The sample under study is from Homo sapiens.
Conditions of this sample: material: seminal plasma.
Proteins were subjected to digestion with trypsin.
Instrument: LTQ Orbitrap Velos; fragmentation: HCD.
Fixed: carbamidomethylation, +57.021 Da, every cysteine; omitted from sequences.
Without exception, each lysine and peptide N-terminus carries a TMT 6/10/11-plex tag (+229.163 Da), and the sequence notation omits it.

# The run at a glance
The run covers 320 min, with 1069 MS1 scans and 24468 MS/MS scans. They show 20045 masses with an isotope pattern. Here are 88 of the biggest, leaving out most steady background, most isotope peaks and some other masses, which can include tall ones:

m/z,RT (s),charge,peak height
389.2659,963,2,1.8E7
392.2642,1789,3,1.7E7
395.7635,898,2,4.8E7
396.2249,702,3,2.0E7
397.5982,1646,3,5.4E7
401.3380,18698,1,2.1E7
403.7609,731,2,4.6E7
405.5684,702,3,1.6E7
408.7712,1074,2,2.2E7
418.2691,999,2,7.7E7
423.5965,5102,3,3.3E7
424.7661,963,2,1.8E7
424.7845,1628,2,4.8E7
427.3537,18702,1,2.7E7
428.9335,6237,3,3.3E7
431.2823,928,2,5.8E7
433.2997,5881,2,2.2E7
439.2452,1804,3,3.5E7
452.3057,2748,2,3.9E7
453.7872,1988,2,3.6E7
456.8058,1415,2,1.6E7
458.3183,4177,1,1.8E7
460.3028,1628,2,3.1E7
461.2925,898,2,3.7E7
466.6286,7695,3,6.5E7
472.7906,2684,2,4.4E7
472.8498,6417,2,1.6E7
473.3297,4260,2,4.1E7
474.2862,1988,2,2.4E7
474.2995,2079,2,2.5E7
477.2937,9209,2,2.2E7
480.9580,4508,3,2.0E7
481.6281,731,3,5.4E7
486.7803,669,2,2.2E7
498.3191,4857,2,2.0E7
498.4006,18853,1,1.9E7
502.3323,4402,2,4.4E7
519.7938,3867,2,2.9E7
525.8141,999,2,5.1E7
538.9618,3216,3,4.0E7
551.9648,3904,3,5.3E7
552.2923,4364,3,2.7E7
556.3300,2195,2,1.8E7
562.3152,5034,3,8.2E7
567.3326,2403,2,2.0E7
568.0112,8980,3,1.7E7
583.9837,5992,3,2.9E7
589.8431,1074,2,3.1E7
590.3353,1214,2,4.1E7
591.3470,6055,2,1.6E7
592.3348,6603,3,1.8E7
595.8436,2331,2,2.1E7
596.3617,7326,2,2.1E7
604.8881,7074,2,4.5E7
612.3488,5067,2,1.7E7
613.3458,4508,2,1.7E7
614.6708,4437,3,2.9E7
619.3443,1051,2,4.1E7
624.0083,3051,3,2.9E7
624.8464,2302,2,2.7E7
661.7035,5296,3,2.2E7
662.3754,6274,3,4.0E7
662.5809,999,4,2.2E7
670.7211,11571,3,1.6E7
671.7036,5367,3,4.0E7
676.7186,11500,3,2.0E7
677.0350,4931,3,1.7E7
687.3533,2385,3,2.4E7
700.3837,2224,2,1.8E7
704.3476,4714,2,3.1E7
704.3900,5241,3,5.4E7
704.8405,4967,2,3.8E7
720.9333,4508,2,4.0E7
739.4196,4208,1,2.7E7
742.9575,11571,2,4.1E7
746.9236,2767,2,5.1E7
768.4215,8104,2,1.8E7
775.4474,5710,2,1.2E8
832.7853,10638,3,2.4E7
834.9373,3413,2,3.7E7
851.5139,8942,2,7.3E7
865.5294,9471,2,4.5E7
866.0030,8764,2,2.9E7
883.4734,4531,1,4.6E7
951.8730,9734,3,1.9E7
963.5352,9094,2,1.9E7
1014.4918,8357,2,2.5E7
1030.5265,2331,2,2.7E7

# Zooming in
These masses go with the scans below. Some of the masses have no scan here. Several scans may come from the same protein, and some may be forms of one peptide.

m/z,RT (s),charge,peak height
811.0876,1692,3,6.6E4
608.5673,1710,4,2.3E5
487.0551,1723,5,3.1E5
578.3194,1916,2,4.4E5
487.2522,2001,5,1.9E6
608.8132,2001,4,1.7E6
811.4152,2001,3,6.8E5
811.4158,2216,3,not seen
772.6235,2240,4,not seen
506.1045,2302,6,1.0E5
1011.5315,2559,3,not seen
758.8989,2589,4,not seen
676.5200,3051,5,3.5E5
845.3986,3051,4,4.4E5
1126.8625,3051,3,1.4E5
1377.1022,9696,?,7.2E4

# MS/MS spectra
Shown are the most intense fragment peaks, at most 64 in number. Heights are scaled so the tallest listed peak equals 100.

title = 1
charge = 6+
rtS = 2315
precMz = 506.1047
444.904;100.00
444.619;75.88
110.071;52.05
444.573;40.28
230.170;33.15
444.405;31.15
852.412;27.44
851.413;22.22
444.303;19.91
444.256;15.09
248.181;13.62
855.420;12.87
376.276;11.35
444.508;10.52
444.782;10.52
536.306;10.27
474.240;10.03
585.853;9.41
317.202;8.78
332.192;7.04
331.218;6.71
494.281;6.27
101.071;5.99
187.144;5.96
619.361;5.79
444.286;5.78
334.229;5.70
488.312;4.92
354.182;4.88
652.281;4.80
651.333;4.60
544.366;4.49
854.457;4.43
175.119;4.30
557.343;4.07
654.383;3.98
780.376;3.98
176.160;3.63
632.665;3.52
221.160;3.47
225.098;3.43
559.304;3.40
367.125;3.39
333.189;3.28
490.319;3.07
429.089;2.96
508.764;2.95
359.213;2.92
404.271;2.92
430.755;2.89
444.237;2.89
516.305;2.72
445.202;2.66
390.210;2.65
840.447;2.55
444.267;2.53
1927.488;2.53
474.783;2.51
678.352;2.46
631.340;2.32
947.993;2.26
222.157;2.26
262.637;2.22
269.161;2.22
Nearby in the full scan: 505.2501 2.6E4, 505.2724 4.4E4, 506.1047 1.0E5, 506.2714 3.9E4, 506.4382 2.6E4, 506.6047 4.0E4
Peak annotations:
376.276  y1+
490.319  y2+
619.361  y3+
557.343  y5++
585.853  y6++
654.383  y7++
840.447  y10++
947.993  y12++
317.202  b1+
559.304  b3+
101.071  imm. Q
110.071  imm. H
230.170  tag ion
Assignment: SQNQVTIHSQDQEHGHKENK
How sure: 0.99
Alternative assignments: none in contention
Source protein: Semenogelin-2 (SEMG2, Q02383)

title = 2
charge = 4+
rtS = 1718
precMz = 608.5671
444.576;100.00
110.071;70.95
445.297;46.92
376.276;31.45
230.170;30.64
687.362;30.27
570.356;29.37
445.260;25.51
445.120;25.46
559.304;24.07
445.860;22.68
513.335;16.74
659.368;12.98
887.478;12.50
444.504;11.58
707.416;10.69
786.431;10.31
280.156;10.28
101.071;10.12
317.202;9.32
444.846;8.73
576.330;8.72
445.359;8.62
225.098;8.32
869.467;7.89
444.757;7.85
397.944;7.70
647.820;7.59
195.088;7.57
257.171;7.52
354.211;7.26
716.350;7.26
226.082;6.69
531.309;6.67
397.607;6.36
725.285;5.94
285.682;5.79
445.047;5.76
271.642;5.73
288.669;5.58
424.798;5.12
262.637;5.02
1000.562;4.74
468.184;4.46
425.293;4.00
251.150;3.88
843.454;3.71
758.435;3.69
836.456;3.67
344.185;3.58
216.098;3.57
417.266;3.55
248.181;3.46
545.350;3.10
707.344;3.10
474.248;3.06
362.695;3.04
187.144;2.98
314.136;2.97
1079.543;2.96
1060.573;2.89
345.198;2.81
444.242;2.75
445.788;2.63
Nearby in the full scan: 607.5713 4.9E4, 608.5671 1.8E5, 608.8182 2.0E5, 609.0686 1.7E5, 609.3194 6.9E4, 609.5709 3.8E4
Compared with scan 1, the neutral mass is about 600.35 Da lighter. Recurring here: that scan's b1+, b3+ and y1+. Shifted by that mass, divided by the ion's charge: that scan's y5++ to 257.171 (y2++ here), y6++ to 285.682 (y3++ here), y7++ to 354.211 (y4++ here), y12++ to 647.820 (y9++ here).
Peak annotations:
376.276  y1+
513.335  y2+
257.171  y2++
570.356  y3+
285.682  y3++
707.416  y4+
354.211  y4++
836.456  y5+
1079.543  y7+
647.820  y9++
716.350  y10++
317.202  b1+
445.260  b2+
559.304  b3+
687.362  b4+
786.431  b5+
887.478  b6+
1000.562  b7+
474.248  y6-NH3++
707.344  y10-H2O++
869.467  b6-H2O+
417.266  a2+
531.309  a3+
659.368  a4+
758.435  a5+
195.088  internal-HG
216.098  internal-SQ
225.098  internal-HS
251.150  internal-IH
468.184  internal-HSQD
101.071  imm. Q
110.071  imm. H
230.170  tag ion
Assignment: SQNQVTIHSQDQEHGHK
How sure: 0.99
Alternative assignments: none in contention
Source protein: Semenogelin-2 (SEMG2, Q02383)

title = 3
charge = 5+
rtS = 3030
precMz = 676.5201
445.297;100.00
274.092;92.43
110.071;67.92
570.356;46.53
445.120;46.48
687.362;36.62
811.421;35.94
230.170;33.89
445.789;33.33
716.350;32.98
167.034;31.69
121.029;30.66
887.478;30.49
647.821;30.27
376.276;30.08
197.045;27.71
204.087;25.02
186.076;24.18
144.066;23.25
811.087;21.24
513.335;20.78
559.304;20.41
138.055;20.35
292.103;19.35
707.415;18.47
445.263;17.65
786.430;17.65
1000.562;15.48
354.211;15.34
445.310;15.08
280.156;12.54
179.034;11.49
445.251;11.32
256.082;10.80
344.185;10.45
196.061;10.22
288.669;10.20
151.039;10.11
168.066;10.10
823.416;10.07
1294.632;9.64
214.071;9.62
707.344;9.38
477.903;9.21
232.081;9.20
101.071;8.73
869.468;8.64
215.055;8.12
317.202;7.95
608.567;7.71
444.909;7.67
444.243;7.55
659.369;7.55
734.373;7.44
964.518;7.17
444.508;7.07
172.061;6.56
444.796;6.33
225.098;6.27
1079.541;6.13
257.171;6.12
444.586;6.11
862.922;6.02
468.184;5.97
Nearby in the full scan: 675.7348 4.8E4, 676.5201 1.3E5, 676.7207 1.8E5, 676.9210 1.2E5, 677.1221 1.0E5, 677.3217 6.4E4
Peak annotations:
376.276  y1+
513.335  y2+
257.171  y2++
570.356  y3+
707.415  y4+
354.211  y4++
964.518  y6+
1079.541  y7+
1294.632  y9+
647.821  y9++
716.350  y10++
477.903  y10+++
823.416  y12++
317.202  b1+
445.263  b2+
559.304  b3+
687.362  b4+
786.430  b5+
887.478  b6+
1000.562  b7+
734.373  b11++
862.922  b13++
707.344  y10-H2O++
869.468  b6-H2O+
659.369  a4+
138.055  HexNAc fragment
144.066  HexNAc fragment
168.066  HexNAc-2H2O
186.076  HexNAc-H2O
204.087  HexNAc
274.092  NeuAc-H2O
292.103  NeuAc
608.567  Y0++++
811.087  Y0+++
225.098  internal-HS
468.184  internal-HSQD
101.071  imm. Q
110.071  imm. H
230.170  tag ion
811.421  Y0+++ 13C
Assignment: SQNQVTIHSQDQEHGHK with O-linked sugar of composition HexNAc1Hex1NeuAc2 (+947.323 Da) (unlocalised)
How sure: 0.90
Alternative assignments: none in contention
Source protein: Semenogelin-2 (SEMG2, Q02383)

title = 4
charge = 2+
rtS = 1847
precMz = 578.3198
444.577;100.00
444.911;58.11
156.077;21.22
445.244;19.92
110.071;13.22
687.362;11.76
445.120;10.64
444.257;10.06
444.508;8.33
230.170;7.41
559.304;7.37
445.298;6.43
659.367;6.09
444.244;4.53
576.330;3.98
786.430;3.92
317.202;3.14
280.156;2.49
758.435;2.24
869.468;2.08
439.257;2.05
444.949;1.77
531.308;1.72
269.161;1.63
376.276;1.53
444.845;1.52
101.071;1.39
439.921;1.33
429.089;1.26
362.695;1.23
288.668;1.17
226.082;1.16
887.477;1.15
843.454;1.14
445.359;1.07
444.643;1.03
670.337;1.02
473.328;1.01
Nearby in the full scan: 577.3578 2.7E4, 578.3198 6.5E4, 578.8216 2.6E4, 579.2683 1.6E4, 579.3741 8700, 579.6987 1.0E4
Relative to scan 2, this peptide measures about 1275.61 Da lighter. Recurring here: scan 2's b1+, b3+, b4+, b5+ and b6+.
Peak annotations:
156.077  y1+
269.161  y2+
317.202  b1+
559.304  b3+
687.362  b4+
786.430  b5+
887.477  b6+
670.337  b4-NH3+
869.468  b6-H2O+
531.308  a3+
659.367  a4+
758.435  a5+
101.071  imm. Q
110.071  imm. H
230.170  tag ion
Assignment: SQNQVTIH
How sure: 0.99
Alternative assignments: none in contention
Source protein: Semenogelin-2 (SEMG2, Q02383)

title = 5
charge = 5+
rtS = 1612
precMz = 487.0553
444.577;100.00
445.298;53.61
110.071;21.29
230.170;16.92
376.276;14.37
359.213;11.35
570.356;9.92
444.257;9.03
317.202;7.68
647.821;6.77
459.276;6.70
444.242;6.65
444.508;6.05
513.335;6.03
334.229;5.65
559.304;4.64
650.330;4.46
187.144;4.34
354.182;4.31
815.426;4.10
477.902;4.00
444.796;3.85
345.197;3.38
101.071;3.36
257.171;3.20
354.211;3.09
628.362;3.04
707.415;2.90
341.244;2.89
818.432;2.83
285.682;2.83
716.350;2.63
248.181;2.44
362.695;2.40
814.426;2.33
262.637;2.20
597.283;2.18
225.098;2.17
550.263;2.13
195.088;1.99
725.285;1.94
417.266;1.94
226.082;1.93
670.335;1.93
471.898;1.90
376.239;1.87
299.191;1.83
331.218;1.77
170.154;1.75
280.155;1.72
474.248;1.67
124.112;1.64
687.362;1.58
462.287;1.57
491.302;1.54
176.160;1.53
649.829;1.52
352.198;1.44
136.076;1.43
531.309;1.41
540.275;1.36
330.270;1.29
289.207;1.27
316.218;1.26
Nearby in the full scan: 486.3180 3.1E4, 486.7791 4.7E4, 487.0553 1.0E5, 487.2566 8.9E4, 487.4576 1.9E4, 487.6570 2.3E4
The same neutral mass as scan 2, in a different charge state, but 2 min earlier. Recurring here: scan 2's y2+, y2++, y3+, y3++, y4+, y4++, y9++ and y10++.
Peak annotations:
376.276  y1+
513.335  y2+
257.171  y2++
570.356  y3+
285.682  y3++
707.415  y4+
354.211  y4++
540.275  y7++
647.821  y9++
716.350  y10++
477.902  y10+++
317.202  b1+
559.304  b3+
687.362  b4+
474.248  y6-NH3++
670.335  b4-NH3+
289.207  a1+
417.266  a2+
531.309  a3+
352.198  internal-TIH
101.071  imm. Q
110.071  imm. H
230.170  tag ion
Assignment: SQNQVTIHSQDQEHGHK
How sure: 0.99
Alternative assignments: none in contention
Source protein: Semenogelin-2 (SEMG2, Q02383)

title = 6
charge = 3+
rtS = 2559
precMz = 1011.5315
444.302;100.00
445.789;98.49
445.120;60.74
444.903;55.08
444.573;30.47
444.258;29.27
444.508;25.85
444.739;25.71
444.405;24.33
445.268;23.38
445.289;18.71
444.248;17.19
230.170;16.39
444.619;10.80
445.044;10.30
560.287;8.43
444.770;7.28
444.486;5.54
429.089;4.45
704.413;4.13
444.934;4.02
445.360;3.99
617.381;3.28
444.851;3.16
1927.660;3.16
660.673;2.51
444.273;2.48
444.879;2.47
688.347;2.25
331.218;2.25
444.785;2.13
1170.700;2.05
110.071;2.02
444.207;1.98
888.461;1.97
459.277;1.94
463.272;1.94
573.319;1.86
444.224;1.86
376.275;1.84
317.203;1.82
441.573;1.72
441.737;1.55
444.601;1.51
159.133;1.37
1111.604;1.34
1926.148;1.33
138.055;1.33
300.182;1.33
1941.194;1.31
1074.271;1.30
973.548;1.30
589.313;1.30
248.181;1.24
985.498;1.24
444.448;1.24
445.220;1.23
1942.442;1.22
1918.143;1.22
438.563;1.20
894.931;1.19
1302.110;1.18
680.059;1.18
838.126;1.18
Compared with scan 1, the neutral mass is about 0.99 Da heavier. Recurring here: that scan's b1+ and y1+. Moved by the same mass: scan 1's b3+ to 560.287.
Peak annotations:
376.275  y1+
1170.700  y6+
317.203  b1+
560.287  b3+
688.347  b4+
888.461  b6+
110.071  imm. H
230.170  tag ion
Assignment: SQN(deam)QVTIHSQDQEHGHKENK
How sure: 0.75
Alternative assignments: none in contention
Source protein: Semenogelin-2 (SEMG2, Q02383), if the peptide is right

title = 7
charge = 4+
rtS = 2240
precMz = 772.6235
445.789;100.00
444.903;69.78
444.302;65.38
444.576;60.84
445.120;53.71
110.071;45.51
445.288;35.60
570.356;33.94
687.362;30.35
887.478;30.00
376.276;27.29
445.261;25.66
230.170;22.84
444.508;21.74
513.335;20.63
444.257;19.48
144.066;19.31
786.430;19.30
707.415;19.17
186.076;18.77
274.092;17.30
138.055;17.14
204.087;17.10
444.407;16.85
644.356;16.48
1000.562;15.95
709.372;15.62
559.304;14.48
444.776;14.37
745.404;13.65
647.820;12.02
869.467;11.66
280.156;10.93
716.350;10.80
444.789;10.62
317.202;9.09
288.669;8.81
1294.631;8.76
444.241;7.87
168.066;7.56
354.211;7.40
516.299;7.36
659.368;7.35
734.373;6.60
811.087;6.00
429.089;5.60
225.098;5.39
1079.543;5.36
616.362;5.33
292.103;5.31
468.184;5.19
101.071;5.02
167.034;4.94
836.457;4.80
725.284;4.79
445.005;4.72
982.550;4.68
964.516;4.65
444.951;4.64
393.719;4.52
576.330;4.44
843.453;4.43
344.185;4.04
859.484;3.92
Peak annotations:
376.276  y1+
513.335  y2+
570.356  y3+
707.415  y4+
354.211  y4++
836.457  y5+
964.516  y6+
1079.543  y7+
1294.631  y9+
647.820  y9++
716.350  y10++
317.202  b1+
445.261  b2+
559.304  b3+
687.362  b4+
786.430  b5+
887.478  b6+
1000.562  b7+
734.373  b11++
869.467  b6-H2O+
982.550  b7-H2O+
659.368  a4+
859.484  a6+
138.055  HexNAc fragment
144.066  HexNAc fragment
168.066  HexNAc-2H2O
186.076  HexNAc-H2O
204.087  HexNAc
274.092  NeuAc-H2O
292.103  NeuAc
811.087  Y0+++
225.098  internal-HS
468.184  internal-HSQD
101.071  imm. Q
110.071  imm. H
230.170  tag ion
Assignment: SQNQVTIHSQDQEHGHK and O-linked sugar of composition HexNAc1Hex1NeuAc1 (+656.228 Da), position not fixed by the fragments
How sure: 0.90
Alternative assignments: none in contention
Source protein: Semenogelin-2 (SEMG2, Q02383)

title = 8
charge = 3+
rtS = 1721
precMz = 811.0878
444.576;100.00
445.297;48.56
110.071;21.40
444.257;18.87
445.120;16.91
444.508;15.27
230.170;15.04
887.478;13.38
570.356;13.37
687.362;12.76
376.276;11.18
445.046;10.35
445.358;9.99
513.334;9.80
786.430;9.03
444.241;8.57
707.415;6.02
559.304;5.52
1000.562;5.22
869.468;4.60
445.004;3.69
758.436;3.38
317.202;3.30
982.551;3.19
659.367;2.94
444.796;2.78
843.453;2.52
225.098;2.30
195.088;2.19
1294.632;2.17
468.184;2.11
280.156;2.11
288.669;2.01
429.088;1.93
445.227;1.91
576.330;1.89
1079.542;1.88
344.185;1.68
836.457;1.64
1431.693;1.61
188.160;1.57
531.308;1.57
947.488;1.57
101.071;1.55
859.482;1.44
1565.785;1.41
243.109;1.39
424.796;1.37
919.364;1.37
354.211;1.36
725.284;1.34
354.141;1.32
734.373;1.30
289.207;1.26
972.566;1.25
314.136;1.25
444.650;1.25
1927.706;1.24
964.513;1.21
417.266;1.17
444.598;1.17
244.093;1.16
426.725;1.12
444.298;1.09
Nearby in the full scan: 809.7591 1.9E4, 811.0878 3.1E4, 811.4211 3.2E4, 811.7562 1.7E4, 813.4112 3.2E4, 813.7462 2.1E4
Same neutral mass as scan 5, in a different charge state, but 2 min later. Shared peaks include that scan's b1+, b3+, b4+, y1+, y2+, y3+, y4+ and y4++.
Peak annotations:
376.276  y1+
513.334  y2+
570.356  y3+
707.415  y4+
354.211  y4++
836.457  y5+
964.513  y6+
1079.542  y7+
1294.632  y9+
1431.693  y10+
317.202  b1+
559.304  b3+
687.362  b4+
786.430  b5+
887.478  b6+
1000.562  b7+
734.373  b11++
947.488  y6-NH3+
869.468  b6-H2O+
982.551  b7-H2O+
289.207  a1+
417.266  a2+
531.308  a3+
659.367  a4+
758.436  a5+
859.482  a6+
972.566  a7+
468.184  internal-HSQD
101.071  imm. Q
110.071  imm. H
230.170  tag ion
Assignment: SQNQVTIHSQDQEHGHK
How sure: 0.99
Alternative assignments: none in contention
Source protein: Semenogelin-2 (SEMG2, Q02383)

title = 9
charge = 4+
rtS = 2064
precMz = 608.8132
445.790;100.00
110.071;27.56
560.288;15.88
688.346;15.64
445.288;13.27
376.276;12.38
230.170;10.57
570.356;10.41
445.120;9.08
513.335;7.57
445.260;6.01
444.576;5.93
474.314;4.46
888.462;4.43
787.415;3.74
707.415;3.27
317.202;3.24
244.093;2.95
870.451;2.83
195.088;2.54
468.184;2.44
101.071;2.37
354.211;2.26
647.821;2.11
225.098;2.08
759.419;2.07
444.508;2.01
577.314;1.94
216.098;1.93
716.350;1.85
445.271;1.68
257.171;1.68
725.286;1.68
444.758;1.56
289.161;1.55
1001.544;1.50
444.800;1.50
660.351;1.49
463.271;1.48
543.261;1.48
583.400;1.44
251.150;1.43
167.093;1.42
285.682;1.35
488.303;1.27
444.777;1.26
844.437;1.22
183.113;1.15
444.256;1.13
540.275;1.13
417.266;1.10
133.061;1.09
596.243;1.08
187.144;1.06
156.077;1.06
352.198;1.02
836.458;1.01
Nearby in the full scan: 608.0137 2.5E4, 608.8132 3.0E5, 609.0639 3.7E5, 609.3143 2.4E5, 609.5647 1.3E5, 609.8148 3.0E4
Against scan 8, the neutral mass is about 0.98 Da heavier. Recurring here: scan 8's b1+, y1+, y2+, y3+, y4+, y4++ and y5+. Shifted by that mass: scan 8's b3+ to 560.288, b4+ to 688.346, b5+ to 787.415, b6+ to 888.462, b7+ to 1001.544.
Peak annotations:
376.276  y1+
513.335  y2+
257.171  y2++
570.356  y3+
285.682  y3++
707.415  y4+
354.211  y4++
836.458  y5+
540.275  y7++
647.821  y9++
716.350  y10++
317.202  b1+
445.260  b2+
560.288  b3+
688.346  b4+
787.415  b5+
888.462  b6+
1001.544  b7+
543.261  b3-NH3+
870.451  b6-H2O+
417.266  a2+
660.351  a4+
759.419  a5+
167.093  internal-HG-CO
195.088  internal-HG
216.098  internal-SQ
225.098  internal-HS
244.093  internal-QN(deam)
251.150  internal-IH
352.198  internal-TIH
468.184  internal-HSQD
101.071  imm. Q
110.071  imm. H
230.170  tag ion
Assignment: SQN(deam)QVTIHSQDQEHGHK
How sure: 0.98
Alternative assignments: none in contention
Source protein: Semenogelin-2 (SEMG2, Q02383)

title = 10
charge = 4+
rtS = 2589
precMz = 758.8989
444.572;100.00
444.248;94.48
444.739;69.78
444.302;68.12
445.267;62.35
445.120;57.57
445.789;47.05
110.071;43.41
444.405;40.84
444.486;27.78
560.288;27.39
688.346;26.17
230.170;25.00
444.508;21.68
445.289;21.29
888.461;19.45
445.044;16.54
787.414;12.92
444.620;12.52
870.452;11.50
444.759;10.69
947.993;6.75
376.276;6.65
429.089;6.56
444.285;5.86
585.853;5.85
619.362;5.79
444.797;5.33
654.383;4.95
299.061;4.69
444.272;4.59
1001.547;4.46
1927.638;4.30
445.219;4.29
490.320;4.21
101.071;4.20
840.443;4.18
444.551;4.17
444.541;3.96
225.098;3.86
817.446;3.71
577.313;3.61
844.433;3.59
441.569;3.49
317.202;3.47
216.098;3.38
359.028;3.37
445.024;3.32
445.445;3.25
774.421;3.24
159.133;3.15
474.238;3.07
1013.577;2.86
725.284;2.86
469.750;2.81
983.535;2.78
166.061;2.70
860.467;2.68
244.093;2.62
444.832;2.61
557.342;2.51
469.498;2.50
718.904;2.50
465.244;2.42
Compared with scan 1, this peptide measures about 0.98 Da heavier. The peaks in common include that scan's y1+, y2+, y3+, y5++, y6++, y7++, y10++ and y12++. Shifted by that mass: scan 1's b3+ to 560.288.
Peak annotations:
376.276  y1+
490.320  y2+
619.362  y3+
557.342  y5++
585.853  y6++
654.383  y7++
718.904  y8++
840.443  y10++
947.993  y12++
317.202  b1+
560.288  b3+
688.346  b4+
787.414  b5+
888.461  b6+
1001.547  b7+
774.421  y9-NH3++
870.452  b6-H2O+
983.535  b7-H2O+
860.467  a6+
101.071  imm. Q
110.071  imm. H
230.170  tag ion
Assignment: SQN(deam)QVTIHSQDQEHGHKENK
How sure: 0.95
Alternative assignments: none in contention
Source protein: Semenogelin-2 (SEMG2, Q02383)

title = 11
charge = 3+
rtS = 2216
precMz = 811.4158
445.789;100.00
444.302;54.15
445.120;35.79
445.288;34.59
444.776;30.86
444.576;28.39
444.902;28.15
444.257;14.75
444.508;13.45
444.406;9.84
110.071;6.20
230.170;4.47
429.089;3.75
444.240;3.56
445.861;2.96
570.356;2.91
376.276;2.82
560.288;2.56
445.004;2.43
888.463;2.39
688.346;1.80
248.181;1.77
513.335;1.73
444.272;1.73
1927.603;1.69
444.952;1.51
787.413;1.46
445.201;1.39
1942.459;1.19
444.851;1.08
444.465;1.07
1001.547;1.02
Same neutral mass as scan 9, at another charge, but 3 min later. Shared peaks include scan 9's b3+, b4+, b5+, b6+, b7+, y1+, y2+ and y3+.
Peak annotations:
376.276  y1+
513.335  y2+
570.356  y3+
560.288  b3+
688.346  b4+
787.413  b5+
888.463  b6+
1001.547  b7+
110.071  imm. H
230.170  tag ion
Assignment: SQN(deam)QVTIHSQDQEHGHK
How sure: 0.75
Alternative assignments: SQ(deam)NQVTIHSQDQEHGHK - 0.15
Source protein: Semenogelin-2 (SEMG2, Q02383)

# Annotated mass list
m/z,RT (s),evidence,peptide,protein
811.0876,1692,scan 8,SQNQVTIHSQDQEHGHK,SEMG2
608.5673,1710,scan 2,SQNQVTIHSQDQEHGHK,SEMG2
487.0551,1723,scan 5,SQNQVTIHSQDQEHGHK,SEMG2
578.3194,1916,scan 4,SQNQVTIH,SEMG2
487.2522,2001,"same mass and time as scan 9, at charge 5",SQN(deam)QVTIHSQDQEHGHK,SEMG2
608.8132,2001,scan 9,SQN(deam)QVTIHSQDQEHGHK,SEMG2
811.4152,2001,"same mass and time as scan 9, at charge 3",SQN(deam)QVTIHSQDQEHGHK,SEMG2
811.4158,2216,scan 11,SQN(deam)QVTIHSQDQEHGHK (site uncertain),SEMG2
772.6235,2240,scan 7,SQNQVTIHSQDQEHGHK with O-linked sugar of composition HexNAc1Hex1NeuAc1 (+656.228 Da) (unlocalised),SEMG2
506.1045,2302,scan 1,SQNQVTIHSQDQEHGHKENK,SEMG2
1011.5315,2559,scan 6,SQN(deam)QVTIHSQDQEHGHKENK (uncertain),"SEMG2, if the peptide is right"
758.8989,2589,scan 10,SQN(deam)QVTIHSQDQEHGHKENK,SEMG2
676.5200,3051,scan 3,SQNQVTIHSQDQEHGHK + O-linked sugar of composition HexNAc1Hex1NeuAc2 (+947.323 Da) (site open),SEMG2
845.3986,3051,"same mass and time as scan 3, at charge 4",SQNQVTIHSQDQEHGHK + O-linked sugar of composition HexNAc1Hex1NeuAc2 (+947.323 Da) (site open),SEMG2
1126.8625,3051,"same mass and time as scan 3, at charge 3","SQNQVTIHSQDQEHGHK plus O-linked sugar of composition HexNAc1Hex1NeuAc2 (+947.323 Da), site not determined",SEMG2
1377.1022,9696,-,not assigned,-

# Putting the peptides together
- Scans 1, 2, 3, 4, 5, 7, 8, 9, 10 and 11: 3 peptides of Semenogelin-2 (SEMG2, Q02383). These scans cover residues 326-345 of its 582 residues. Scan 6 may belong here too.